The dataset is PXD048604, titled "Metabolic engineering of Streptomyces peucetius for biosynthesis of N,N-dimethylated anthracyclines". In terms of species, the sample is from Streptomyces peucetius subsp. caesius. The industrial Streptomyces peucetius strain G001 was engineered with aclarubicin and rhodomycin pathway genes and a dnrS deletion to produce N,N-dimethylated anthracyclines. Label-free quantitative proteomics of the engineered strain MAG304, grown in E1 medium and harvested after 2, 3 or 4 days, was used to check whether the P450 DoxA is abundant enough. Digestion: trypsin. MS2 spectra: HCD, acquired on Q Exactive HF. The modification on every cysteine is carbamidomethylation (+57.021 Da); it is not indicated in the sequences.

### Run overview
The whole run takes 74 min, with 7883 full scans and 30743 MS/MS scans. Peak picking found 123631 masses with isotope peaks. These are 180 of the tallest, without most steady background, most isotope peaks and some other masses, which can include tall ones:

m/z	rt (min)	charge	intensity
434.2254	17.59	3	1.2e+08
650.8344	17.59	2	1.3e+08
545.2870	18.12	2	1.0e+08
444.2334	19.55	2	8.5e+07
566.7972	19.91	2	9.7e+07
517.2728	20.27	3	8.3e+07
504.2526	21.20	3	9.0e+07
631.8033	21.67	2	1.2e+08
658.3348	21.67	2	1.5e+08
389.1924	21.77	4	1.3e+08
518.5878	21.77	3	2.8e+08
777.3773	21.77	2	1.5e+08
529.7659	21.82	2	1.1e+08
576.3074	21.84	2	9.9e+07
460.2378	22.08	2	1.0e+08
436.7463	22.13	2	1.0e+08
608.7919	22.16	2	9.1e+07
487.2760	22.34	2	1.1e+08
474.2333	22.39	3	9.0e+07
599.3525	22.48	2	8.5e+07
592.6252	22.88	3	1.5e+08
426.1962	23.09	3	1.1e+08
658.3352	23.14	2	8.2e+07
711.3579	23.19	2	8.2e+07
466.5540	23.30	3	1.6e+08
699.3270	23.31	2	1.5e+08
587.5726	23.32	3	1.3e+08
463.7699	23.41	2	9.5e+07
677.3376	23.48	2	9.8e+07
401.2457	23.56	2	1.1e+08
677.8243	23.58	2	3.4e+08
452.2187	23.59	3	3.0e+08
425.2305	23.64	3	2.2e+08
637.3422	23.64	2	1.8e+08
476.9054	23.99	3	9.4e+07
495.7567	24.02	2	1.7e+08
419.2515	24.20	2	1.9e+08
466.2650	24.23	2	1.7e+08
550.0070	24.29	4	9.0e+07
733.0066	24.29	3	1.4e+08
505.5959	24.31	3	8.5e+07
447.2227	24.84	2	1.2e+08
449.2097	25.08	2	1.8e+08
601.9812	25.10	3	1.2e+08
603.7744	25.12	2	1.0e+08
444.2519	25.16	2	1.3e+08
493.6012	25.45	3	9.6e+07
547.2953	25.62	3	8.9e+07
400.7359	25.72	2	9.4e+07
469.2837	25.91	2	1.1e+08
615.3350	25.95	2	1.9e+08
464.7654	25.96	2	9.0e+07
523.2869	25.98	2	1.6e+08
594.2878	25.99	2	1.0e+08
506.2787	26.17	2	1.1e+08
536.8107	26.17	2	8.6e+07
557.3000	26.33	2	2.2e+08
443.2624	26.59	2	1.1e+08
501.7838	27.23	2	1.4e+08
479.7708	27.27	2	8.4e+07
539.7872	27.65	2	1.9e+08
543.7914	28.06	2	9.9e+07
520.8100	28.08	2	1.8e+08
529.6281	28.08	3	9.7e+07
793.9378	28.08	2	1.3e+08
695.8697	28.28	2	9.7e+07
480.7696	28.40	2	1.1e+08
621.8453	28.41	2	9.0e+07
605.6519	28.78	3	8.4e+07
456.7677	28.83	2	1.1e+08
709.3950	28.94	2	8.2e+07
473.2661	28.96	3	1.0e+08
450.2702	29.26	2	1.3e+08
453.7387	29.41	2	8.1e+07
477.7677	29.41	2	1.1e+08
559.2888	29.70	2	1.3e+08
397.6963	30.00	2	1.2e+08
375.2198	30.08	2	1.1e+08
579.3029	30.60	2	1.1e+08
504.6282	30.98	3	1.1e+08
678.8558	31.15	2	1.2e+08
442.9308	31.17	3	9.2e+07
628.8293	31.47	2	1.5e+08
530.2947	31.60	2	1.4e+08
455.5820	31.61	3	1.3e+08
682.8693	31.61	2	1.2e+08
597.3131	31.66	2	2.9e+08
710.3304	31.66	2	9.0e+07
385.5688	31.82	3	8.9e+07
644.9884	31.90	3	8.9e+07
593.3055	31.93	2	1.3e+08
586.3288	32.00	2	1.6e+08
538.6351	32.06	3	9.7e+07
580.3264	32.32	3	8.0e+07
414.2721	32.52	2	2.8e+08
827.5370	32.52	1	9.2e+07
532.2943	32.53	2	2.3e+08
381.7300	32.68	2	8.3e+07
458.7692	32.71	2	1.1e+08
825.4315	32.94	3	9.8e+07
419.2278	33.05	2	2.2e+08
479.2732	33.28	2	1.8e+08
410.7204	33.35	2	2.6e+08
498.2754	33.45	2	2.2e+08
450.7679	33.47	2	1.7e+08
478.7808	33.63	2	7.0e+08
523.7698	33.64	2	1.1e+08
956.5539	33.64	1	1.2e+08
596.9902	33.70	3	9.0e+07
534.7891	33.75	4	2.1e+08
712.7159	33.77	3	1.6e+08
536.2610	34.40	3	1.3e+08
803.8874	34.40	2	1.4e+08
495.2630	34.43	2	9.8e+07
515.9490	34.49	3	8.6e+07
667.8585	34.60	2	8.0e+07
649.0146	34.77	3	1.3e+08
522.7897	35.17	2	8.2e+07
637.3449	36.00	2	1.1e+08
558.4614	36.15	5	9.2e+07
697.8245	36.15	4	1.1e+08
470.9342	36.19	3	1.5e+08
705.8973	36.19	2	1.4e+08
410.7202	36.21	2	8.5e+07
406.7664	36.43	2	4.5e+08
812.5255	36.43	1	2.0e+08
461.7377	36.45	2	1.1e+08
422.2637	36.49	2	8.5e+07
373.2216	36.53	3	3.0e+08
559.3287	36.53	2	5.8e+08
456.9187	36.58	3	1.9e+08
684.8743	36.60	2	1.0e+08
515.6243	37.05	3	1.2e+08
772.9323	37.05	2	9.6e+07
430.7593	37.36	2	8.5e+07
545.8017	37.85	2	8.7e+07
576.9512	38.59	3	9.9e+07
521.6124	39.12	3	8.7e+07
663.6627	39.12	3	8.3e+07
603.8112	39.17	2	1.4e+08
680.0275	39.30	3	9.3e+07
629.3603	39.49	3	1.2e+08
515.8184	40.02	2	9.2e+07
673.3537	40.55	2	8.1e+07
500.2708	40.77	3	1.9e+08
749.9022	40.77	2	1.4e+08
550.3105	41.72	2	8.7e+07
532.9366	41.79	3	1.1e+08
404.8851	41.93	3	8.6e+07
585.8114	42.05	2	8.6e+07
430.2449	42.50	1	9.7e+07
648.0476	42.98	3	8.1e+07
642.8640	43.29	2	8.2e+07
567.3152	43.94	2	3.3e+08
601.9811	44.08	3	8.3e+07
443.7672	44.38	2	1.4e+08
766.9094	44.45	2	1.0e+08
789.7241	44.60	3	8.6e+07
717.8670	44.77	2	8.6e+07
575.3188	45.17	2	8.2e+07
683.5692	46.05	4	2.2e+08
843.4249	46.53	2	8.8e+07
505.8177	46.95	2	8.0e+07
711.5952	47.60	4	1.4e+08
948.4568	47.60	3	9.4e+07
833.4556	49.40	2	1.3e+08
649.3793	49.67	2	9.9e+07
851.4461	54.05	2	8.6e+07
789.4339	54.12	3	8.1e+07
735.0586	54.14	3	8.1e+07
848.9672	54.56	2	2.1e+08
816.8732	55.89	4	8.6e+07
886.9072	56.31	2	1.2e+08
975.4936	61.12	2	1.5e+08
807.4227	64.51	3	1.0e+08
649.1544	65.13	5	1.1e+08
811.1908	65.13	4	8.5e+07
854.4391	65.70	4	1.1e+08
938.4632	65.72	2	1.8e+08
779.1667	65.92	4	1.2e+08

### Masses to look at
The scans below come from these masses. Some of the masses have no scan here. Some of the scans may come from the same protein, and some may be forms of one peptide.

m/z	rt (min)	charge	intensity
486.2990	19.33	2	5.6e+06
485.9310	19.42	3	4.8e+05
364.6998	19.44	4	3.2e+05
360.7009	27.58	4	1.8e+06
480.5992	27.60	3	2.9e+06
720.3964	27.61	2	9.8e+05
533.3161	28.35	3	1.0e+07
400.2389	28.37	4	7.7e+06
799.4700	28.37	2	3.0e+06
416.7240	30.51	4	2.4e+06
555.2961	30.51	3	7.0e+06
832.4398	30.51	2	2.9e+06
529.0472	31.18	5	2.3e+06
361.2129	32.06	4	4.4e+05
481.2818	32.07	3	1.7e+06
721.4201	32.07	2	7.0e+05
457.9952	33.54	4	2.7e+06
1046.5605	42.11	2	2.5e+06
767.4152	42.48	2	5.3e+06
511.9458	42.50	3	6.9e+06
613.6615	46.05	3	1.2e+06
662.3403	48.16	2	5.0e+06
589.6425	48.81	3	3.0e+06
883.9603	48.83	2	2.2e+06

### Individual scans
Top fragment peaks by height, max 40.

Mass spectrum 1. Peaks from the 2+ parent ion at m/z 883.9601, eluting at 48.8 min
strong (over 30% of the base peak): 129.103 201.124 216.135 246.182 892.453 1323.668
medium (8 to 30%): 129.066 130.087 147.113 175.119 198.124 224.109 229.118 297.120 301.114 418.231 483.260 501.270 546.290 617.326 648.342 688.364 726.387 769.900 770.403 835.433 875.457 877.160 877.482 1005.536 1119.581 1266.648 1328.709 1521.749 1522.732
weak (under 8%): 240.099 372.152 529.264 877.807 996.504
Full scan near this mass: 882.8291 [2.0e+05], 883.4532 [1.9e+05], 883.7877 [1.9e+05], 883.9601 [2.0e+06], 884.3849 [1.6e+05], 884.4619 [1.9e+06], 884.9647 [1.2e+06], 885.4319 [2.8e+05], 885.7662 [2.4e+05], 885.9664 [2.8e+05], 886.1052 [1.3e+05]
Match: DISKGFNLGFAAQGDVK (prob. 0.99)
Source protein: ATP-dependent Clp protease ATP-binding subunit (OGH68_20580, A0ABY6ICN5)
Assigned peaks: 129.103 y1-H2O | 130.087 y1-NH3 | 147.113 y1 | 198.124 SK-H2O internal | 201.124 a2 | 216.135 SK internal | 229.118 b2 | 246.182 y2 | 301.114 QGD internal | 372.152 AQGD internal | 418.231 y4 | 483.260 b5-H2O | 501.270 b5 | 529.264 y5-NH3 | 546.290 y5 | 617.326 y6 | 648.342 b6 | 688.364 y7 | 726.387 y14(2+) | 769.900 y15(2+) | 770.403 y15(2+) isotope | 835.433 y8 | 875.457 b8 | 892.453 y9 | 1005.536 y10 | 1119.581 y11 | 1266.648 y12 | 1323.668 y13 | 1521.749 b15

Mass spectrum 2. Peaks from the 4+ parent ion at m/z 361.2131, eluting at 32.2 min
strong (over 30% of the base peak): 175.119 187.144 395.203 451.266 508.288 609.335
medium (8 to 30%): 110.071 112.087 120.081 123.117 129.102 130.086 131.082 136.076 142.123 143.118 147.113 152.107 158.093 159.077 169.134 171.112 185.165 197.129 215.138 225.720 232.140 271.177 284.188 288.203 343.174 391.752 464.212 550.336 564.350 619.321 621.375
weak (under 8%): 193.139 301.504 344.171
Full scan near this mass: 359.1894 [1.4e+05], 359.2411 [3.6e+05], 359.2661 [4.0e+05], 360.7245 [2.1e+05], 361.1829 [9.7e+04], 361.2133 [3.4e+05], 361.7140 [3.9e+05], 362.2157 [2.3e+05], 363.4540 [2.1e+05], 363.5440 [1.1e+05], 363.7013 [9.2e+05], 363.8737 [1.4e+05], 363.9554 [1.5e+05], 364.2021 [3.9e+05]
Match: KGYDPVLGARPLR (prob. 0.90)
Source protein: ATP-dependent Clp protease ATP-binding subunit (OGH68_20580, A0ABY6ICN5)
Assigned peaks: 112.087 R-NH3 immonium | 136.076 Y immonium | 158.093 y1-NH3 | 175.119 y1 | 271.177 y4(2+) | 288.203 y2 | 391.752 y7(2+) | 464.212 b4

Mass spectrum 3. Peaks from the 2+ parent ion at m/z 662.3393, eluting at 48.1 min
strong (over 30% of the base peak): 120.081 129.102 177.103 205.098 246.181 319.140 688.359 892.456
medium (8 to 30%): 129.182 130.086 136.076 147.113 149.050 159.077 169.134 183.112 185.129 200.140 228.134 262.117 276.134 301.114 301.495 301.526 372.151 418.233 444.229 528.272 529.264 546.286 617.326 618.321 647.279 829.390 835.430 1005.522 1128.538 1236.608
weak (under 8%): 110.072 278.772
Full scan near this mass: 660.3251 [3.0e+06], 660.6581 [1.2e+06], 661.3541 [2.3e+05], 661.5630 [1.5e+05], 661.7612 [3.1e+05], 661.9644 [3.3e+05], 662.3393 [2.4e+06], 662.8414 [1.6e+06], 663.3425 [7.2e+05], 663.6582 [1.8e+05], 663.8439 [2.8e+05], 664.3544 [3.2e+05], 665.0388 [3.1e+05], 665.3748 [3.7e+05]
Relative to scan 1, the neutral mass is about 443.24 Da lighter. Shared peaks include scan 1's y2, y4, y5, y6, y7, y8, y9 and y10. Shifted by that mass: that scan's b6 to 205.098 (b2 here).
Match: GFNLGFAAQGDVK (prob. 0.99)
Source protein: ATP-dependent Clp protease ATP-binding subunit (OGH68_20580, A0ABY6ICN5)
Assigned peaks: 120.081 F immonium | 129.102 y1-H2O | 130.086 y1-NH3 | 147.113 y1 | 177.103 a2 | 200.140 NL-CO internal | 205.098 b2 | 228.134 NL internal | 246.181 y2 | 262.117 FN internal | 276.134 GFA internal | 301.114 QGD internal | 319.140 b3 | 372.151 AQGD internal | 418.233 y4 | 528.272 y5-H2O | 529.264 y5-NH3 | 546.286 y5 | 617.326 y6 | 688.359 y7 | 835.430 y8 | 892.456 y9 | 1005.522 y10

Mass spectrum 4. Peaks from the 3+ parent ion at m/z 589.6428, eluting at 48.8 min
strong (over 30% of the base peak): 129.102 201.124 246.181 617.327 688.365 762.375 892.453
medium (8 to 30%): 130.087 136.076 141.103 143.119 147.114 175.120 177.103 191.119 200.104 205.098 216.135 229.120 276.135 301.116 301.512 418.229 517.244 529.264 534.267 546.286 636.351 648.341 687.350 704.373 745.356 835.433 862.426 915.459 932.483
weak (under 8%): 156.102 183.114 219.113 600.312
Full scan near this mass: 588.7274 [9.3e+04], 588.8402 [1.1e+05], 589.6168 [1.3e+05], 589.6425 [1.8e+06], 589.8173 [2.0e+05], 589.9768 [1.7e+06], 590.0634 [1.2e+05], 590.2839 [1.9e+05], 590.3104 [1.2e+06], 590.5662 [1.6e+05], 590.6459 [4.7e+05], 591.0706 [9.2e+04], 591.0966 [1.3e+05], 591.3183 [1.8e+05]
The same neutral mass as scan 1, at another charge and at about the same time. The peaks in common include that scan's y1, y2, y4, y5, y6, y7, y8 and y9.
Match: DISKGFNLGFAAQGDVK (prob. 0.99)
Source protein: ATP-dependent Clp protease ATP-binding subunit (OGH68_20580, A0ABY6ICN5)
Assigned peaks: 129.102 y1-H2O | 130.087 y1-NH3 | 147.114 y1 | 177.103 GF-CO internal | 191.119 FA-CO internal | 200.104 AQ internal | 201.124 a2 | 205.098 GF internal | 216.135 SK internal | 219.113 FA internal | 229.120 b2 | 246.181 y2 | 276.135 GFA internal | 301.116 QGD internal | 418.229 y4 | 529.264 y5-NH3 | 546.286 y5 | 617.327 y6 | 648.341 b6 | 688.365 y7 | 745.356 b7-NH3 | 762.375 b7 | 835.433 y8 | 892.453 y9 | 915.459 b9-NH3 | 932.483 b9

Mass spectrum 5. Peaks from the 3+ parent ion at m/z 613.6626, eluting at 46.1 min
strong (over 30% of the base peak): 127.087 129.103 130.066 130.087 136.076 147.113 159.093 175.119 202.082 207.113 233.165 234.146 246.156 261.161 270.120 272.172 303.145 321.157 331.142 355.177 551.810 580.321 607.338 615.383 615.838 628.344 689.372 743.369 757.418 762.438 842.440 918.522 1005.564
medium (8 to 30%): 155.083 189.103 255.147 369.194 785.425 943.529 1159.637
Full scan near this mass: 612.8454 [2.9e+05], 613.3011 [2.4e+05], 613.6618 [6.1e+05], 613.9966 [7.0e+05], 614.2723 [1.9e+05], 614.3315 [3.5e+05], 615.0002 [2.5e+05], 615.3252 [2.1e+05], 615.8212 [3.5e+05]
Match: GGSFIFAGPSGVGKTELSK (prob. 0.99)
Source protein: ATP-dependent Clp protease ATP-binding subunit (OGH68_20580, A0ABY6ICN5)
Assigned peaks: 129.103 y1-H2O | 130.087 y1-NH3 | 147.113 y1 | 202.082 b3 | 234.146 y2 | 331.142 b4-H2O | 551.810 y11(2+) | 580.321 y12(2+) | 615.838 y13(2+) | 689.372 y14(2+) | 762.438 y7 | 918.522 y9 | 1005.564 y10 | 1159.637 y12

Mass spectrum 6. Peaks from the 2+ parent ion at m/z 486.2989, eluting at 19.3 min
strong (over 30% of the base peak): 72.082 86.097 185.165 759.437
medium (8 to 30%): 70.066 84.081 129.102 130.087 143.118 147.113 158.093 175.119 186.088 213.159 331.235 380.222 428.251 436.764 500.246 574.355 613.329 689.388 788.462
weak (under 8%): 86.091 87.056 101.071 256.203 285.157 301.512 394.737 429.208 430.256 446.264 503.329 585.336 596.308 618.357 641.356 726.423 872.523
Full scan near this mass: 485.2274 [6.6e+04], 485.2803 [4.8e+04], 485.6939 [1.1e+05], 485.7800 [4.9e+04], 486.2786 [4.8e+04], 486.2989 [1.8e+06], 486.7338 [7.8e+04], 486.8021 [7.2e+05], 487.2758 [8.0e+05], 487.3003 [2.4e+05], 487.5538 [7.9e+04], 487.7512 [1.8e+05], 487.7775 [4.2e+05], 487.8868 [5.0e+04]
Match: VIGQKDAIK (prob. 0.99)
Source protein: ATP-dependent Clp protease ATP-binding subunit (OGH68_20580, A0ABY6ICN5)
Assigned peaks: 72.082 V immonium | 84.081 K-NH3 immonium | 86.097 L/I immonium | 101.071 Q immonium | 129.102 y1-H2O | 130.087 y1-NH3 | 147.113 y1 | 158.093 GQ-CO internal | 185.165 a2 | 186.088 GQ internal | 213.159 b2 | 331.235 y3 | 380.222 y7(2+) | 428.251 y4-H2O | 429.208 GQKD internal | 436.764 y8(2+) | 446.264 y4 | 574.355 y5 | 641.356 b6 | 759.437 y7 | 872.523 y8

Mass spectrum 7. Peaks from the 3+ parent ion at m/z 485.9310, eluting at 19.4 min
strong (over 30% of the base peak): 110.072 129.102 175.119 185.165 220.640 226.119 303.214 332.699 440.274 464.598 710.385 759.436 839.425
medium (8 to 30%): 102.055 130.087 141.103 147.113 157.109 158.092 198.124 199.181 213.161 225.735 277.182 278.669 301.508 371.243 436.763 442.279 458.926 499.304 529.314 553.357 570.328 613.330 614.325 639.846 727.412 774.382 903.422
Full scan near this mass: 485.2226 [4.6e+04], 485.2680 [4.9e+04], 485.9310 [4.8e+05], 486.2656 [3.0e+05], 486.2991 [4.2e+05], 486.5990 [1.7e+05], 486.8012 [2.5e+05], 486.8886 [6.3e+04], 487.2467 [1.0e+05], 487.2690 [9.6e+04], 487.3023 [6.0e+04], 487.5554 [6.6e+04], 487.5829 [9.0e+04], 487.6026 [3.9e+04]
Match: LLRM[Oxidation]EDELHKR (prob. 0.99)
Source protein: ATP-dependent Clp protease ATP-binding subunit (OGH68_20580, A0ABY6ICN5)
Assigned peaks: 102.055 E immonium | 110.072 H immonium | 157.109 y1-H2O | 158.092 y1-NH3 | 175.119 y1 | 199.181 a2 | 220.640 y3(2+) | 277.182 y4(2+) | 303.214 y2 | 332.699 y5-H2O(2+) | 440.274 y3 | 464.598 precursor-CH4SO(3+) | 553.357 y4 | 710.385 b6-CH4SO | 774.382 b6 | 839.425 b7-CH4SO | 903.422 b7

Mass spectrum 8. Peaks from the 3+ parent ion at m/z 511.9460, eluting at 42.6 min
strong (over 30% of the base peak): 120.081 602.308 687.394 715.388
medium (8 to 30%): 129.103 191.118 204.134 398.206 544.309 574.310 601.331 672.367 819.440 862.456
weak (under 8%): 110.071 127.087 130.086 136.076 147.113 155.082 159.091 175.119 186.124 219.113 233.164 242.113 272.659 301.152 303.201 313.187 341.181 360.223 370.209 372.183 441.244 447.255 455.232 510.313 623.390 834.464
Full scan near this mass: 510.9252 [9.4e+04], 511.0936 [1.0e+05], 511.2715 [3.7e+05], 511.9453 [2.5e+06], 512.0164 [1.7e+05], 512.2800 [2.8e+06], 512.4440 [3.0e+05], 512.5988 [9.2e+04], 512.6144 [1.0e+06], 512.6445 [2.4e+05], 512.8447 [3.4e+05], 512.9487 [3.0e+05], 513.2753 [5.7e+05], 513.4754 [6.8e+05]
Match: RPGGSFIFAGPSGVGK (prob. 0.99)
Source protein: ATP-dependent Clp protease ATP-binding subunit (OGH68_20580, A0ABY6ICN5)
Assigned peaks: 120.081 F immonium | 127.087 PG-CO internal | 129.103 y1-H2O | 130.086 y1-NH3 | 147.113 y1 | 155.082 PG internal | 186.124 y2-H2O | 191.118 FA-CO internal | 204.134 y2 | 219.113 FA internal | 242.113 GPS internal | 272.659 y6(2+) | 301.152 SGVG internal | 303.201 y3 | 341.181 PSGV internal | 360.223 y4 | 398.206 PSGVG internal | 447.255 y5 | 455.232 b5 | 544.309 y6 | 574.310 a6 | 601.331 y7 | 602.308 b6 | 672.367 y8 | 687.394 a7 | 715.388 b7 | 819.440 y9 | 834.464 a8 | 862.456 b8

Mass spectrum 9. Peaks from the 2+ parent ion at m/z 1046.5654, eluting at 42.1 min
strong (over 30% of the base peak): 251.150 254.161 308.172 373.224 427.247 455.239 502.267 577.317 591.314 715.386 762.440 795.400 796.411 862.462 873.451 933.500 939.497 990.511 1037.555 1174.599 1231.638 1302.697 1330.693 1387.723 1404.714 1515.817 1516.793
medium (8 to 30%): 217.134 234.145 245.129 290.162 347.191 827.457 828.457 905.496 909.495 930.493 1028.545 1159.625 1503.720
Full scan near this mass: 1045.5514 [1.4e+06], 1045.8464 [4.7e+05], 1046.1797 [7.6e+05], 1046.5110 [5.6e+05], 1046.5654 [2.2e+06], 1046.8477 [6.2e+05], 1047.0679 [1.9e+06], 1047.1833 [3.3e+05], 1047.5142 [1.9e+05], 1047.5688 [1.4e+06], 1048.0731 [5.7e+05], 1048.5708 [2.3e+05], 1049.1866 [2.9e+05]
Relative to scan 5, the neutral mass is about 253.15 Da heavier. The peaks in common include scan 5's y2, y7 and y12. Moved by the same mass: that scan's b3 to 455.239 (b5 here).
Match: RPGGSFIFAGPSGVGKTELSK (prob. 0.99)
Source protein: ATP-dependent Clp protease ATP-binding subunit (OGH68_20580, A0ABY6ICN5)
Assigned peaks: 234.145 y2 | 254.161 b2 | 455.239 b5 | 577.317 y5 | 715.386 b7 | 762.440 y7 | 862.462 b8 | 873.451 b18(2+) | 905.496 a9 | 933.500 b9 | 990.511 b10 | 1037.555 precursor-H2O(2+) | 1159.625 y12 | 1174.599 b12 | 1231.638 b13 | 1302.697 a14 | 1330.693 b14 | 1387.723 b15 | 1515.817 b16

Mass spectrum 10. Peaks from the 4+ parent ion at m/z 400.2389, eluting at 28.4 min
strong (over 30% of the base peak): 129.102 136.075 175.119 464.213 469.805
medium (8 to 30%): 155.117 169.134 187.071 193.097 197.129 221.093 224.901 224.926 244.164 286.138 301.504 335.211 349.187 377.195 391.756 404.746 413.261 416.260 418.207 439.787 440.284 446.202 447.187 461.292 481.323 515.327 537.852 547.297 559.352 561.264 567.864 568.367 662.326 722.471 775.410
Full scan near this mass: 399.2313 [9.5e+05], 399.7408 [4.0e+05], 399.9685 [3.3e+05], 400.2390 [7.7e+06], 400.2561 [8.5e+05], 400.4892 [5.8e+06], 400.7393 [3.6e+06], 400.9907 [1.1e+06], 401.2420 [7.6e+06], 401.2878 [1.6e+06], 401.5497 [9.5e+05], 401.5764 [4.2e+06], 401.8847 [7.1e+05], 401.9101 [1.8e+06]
Against scan 2, this peptide measures about 156.10 Da heavier. Shared peaks include that scan's b4 and y1. Moved by the same mass, divided by the ion's charge: scan 2's y7(2+) to 469.805 (y8(2+) here).
Match: KGYDPVLGARPLRR (prob. 0.90)
Source protein: ATP-dependent Clp protease ATP-binding subunit (OGH68_20580, A0ABY6ICN5)
Assigned peaks: 136.075 Y immonium | 169.134 PV-CO internal | 175.119 y1 | 193.097 GY-CO internal | 197.129 PV internal | 221.093 GY internal | 349.187 b3 | 404.746 y7-NH3(2+) | 413.261 y7(2+) | 446.202 b4-H2O | 447.187 b4-NH3 | 461.292 y8-NH3(2+) | 464.213 b4 | 469.805 y8(2+) | 559.352 y10-NH3(2+) | 561.264 b5 | 567.864 y10(2+) | 568.367 y10(2+) isotope

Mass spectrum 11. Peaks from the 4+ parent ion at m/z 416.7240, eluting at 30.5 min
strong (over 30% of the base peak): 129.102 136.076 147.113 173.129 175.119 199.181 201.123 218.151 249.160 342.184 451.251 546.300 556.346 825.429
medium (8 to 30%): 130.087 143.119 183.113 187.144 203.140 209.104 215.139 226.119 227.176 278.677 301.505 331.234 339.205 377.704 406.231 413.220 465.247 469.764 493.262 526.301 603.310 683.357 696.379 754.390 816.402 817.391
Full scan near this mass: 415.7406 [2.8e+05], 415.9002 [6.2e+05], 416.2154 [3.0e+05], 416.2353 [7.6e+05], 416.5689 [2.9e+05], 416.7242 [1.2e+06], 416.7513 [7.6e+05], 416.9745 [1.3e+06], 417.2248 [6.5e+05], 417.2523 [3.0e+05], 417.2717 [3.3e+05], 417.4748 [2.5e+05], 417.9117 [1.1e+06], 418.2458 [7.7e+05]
Match: LKDRDMGIELSSTAK (prob. 0.90)
Source protein: ATP-dependent Clp protease ATP-binding subunit (OGH68_20580, A0ABY6ICN5)
Assigned peaks: 129.102 y1-H2O | 130.087 y1-NH3 | 147.113 y1 | 201.123 y2-NH3 | 218.151 y2 | 339.205 b3-H2O | 406.231 y4 | 465.247 b8(2+) | 493.262 y5 | 816.402 b7

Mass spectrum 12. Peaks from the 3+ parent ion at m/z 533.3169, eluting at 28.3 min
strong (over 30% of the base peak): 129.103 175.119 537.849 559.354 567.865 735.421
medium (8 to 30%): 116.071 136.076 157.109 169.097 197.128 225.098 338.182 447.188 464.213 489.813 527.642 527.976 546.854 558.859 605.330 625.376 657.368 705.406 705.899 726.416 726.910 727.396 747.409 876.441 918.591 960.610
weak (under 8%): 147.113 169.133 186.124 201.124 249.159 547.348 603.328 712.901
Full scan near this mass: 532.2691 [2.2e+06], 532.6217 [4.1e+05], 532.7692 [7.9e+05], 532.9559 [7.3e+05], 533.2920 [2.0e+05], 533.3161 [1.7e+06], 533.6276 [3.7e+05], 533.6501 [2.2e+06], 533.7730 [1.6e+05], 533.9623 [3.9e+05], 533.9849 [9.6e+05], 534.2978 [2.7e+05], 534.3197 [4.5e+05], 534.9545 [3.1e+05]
Same neutral mass as scan 10, at another charge and at about the same time. Shared peaks include that scan's b4, y1 and y10(2+).
Match: KGYDPVLGARPLRR (prob. 0.90)
Source protein: ATP-dependent Clp protease ATP-binding subunit (OGH68_20580, A0ABY6ICN5)
Assigned peaks: 136.076 Y immonium | 157.109 y1-H2O | 169.097 b2-NH3 | 169.133 PV-CO internal | 175.119 y1 | 186.124 b2 | 197.128 PV internal | 447.188 b4-NH3 | 464.213 b4 | 527.642 precursor-NH3(3+) | 527.976 precursor-NH3(3+) isotope | 559.354 y10-NH3(2+) | 567.865 y10(2+) | 625.376 y11(2+) | 726.416 y13-H2O(2+) | 726.910 y13-NH3(2+) | 735.421 y13(2+)

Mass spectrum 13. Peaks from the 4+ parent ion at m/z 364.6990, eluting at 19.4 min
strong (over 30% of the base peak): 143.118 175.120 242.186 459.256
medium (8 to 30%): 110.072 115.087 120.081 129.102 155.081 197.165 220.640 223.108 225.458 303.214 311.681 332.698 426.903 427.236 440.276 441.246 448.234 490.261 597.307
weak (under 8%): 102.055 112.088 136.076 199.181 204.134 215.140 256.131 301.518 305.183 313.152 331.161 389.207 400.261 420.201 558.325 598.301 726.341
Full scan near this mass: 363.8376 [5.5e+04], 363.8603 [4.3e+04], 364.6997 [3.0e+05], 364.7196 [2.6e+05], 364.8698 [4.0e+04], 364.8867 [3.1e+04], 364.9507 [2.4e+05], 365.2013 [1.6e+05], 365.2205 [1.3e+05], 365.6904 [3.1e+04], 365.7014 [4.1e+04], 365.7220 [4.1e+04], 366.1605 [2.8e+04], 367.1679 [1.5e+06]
The same neutral mass as scan 7, in a different charge state and at about the same time. Recurring here: scan 7's y1, y2, y3 and y3(2+).
Match: LLRM[Oxidation]EDELHKR (prob. 0.90)
Source protein: ATP-dependent Clp protease ATP-binding subunit (OGH68_20580, A0ABY6ICN5)
Assigned peaks: 102.055 E immonium | 110.072 H immonium | 112.088 R-NH3 immonium | 175.120 y1 | 199.181 a2 | 220.640 y3(2+) | 303.214 y2 | 332.698 y5-H2O(2+) | 440.276 y3 | 448.234 y10(3+)

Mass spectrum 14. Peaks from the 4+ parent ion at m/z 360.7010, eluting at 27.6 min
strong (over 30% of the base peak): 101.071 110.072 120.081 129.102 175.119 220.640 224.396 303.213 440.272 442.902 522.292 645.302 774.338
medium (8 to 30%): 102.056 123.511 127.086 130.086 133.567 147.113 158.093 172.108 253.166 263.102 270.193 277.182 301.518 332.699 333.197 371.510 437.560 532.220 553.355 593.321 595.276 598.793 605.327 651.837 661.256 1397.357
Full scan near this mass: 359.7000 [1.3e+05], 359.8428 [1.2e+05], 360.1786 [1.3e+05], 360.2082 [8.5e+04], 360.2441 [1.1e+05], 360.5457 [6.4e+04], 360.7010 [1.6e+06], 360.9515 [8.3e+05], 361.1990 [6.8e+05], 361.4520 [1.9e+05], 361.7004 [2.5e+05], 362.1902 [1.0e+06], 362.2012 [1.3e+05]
Against scan 13, the neutral mass is about 15.99 Da lighter. The peaks in common include that scan's y1, y2, y3 and y3(2+). Shifted by that mass, divided by the ion's charge: scan 13's y10(3+) to 442.902.
Match: LLRMEDELHKR (prob. 0.98)
Source protein: ATP-dependent Clp protease ATP-binding subunit (OGH68_20580, A0ABY6ICN5)
Assigned peaks: 102.056 E immonium | 110.072 H immonium | 158.093 y1-NH3 | 175.119 y1 | 220.640 y3(2+) | 270.193 LR internal | 277.182 y4(2+) | 303.213 y2 | 332.699 y5-H2O(2+) | 440.272 y3 | 442.902 y10(3+) | 532.220 RMED internal | 553.355 y4 | 598.793 y9-NH3(2+)

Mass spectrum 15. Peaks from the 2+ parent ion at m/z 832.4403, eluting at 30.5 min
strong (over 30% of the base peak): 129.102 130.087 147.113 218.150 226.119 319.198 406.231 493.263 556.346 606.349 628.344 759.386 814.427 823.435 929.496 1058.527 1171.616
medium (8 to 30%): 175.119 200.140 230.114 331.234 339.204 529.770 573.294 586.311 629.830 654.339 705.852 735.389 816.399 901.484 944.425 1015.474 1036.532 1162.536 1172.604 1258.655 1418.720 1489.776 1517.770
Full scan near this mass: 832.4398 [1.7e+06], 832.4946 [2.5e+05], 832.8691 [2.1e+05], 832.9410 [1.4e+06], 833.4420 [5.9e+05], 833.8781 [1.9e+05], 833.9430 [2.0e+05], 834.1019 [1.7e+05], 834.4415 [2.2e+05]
The same neutral mass as scan 11, in a different charge state and at about the same time. The peaks in common include that scan's b7, y1, y2, y4 and y5.
Match: LKDRDMGIELSSTAK (prob. 0.99)
Source protein: ATP-dependent Clp protease ATP-binding subunit (OGH68_20580, A0ABY6ICN5)
Assigned peaks: 129.102 y1-H2O | 130.087 y1-NH3 | 147.113 y1 | 200.140 y2-H2O | 218.150 y2 | 319.198 y3 | 339.204 b3-H2O | 406.231 y4 | 493.263 y5 | 529.770 b9(2+) | 586.311 b10(2+) | 606.349 y6 | 628.344 b5 | 629.830 b11(2+) | 654.339 y12(2+) | 735.389 y7 | 759.386 b6 | 816.399 b7 | 823.435 precursor-H2O(2+) | 929.496 b8 | 1036.532 y10 | 1058.527 b9 | 1171.616 b10 | 1258.655 b11 | 1489.776 a14 | 1517.770 b14

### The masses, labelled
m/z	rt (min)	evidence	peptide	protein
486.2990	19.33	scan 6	VIGQKDAIK	ATP-dependent Clp protease ATP-binding subunit (A0ABY6ICN5)
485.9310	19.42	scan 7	LLRM[Oxidation]EDELHKR	ATP-dependent Clp protease ATP-binding subunit (A0ABY6ICN5)
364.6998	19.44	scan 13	LLRM[Oxidation]EDELHKR	ATP-dependent Clp protease ATP-binding subunit (A0ABY6ICN5)
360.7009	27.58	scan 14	LLRMEDELHKR	ATP-dependent Clp protease ATP-binding subunit (A0ABY6ICN5)
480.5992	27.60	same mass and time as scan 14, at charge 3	LLRMEDELHKR	ATP-dependent Clp protease ATP-binding subunit (A0ABY6ICN5)
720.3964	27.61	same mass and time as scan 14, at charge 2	LLRMEDELHKR	ATP-dependent Clp protease ATP-binding subunit (A0ABY6ICN5)
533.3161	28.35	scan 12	KGYDPVLGARPLRR	ATP-dependent Clp protease ATP-binding subunit (A0ABY6ICN5)
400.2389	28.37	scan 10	KGYDPVLGARPLRR	ATP-dependent Clp protease ATP-binding subunit (A0ABY6ICN5)
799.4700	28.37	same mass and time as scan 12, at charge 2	KGYDPVLGARPLRR	ATP-dependent Clp protease ATP-binding subunit (A0ABY6ICN5)
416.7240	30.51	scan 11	LKDRDMGIELSSTAK	ATP-dependent Clp protease ATP-binding subunit (A0ABY6ICN5)
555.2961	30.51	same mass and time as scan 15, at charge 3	LKDRDMGIELSSTAK	ATP-dependent Clp protease ATP-binding subunit (A0ABY6ICN5)
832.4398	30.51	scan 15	LKDRDMGIELSSTAK	ATP-dependent Clp protease ATP-binding subunit (A0ABY6ICN5)
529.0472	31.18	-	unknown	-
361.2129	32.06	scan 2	KGYDPVLGARPLR	ATP-dependent Clp protease ATP-binding subunit (A0ABY6ICN5)
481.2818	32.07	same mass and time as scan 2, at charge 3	KGYDPVLGARPLR	ATP-dependent Clp protease ATP-binding subunit (A0ABY6ICN5)
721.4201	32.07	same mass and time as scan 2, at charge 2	KGYDPVLGARPLR	ATP-dependent Clp protease ATP-binding subunit (A0ABY6ICN5)
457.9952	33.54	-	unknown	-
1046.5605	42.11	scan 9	RPGGSFIFAGPSGVGKTELSK	ATP-dependent Clp protease ATP-binding subunit (A0ABY6ICN5)
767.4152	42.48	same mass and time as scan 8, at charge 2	RPGGSFIFAGPSGVGK	ATP-dependent Clp protease ATP-binding subunit (A0ABY6ICN5)
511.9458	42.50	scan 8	RPGGSFIFAGPSGVGK	ATP-dependent Clp protease ATP-binding subunit (A0ABY6ICN5)
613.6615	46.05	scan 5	GGSFIFAGPSGVGKTELSK	ATP-dependent Clp protease ATP-binding subunit (A0ABY6ICN5)
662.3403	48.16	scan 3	GFNLGFAAQGDVK	ATP-dependent Clp protease ATP-binding subunit (A0ABY6ICN5)
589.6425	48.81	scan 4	DISKGFNLGFAAQGDVK	ATP-dependent Clp protease ATP-binding subunit (A0ABY6ICN5)
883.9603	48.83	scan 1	DISKGFNLGFAAQGDVK	ATP-dependent Clp protease ATP-binding subunit (A0ABY6ICN5)

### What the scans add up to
- Scans 1, 2, 3, 4, 5, 6, 7, 8, 9, 10, 11, 12, 13, 14 and 15: 10 peptides of ATP-dependent Clp protease ATP-binding subunit (OGH68_20580, A0ABY6ICN5). These scans cover residues 503-522, 540-560, 668-684, 739-753 and 759-772 of its 841 residues.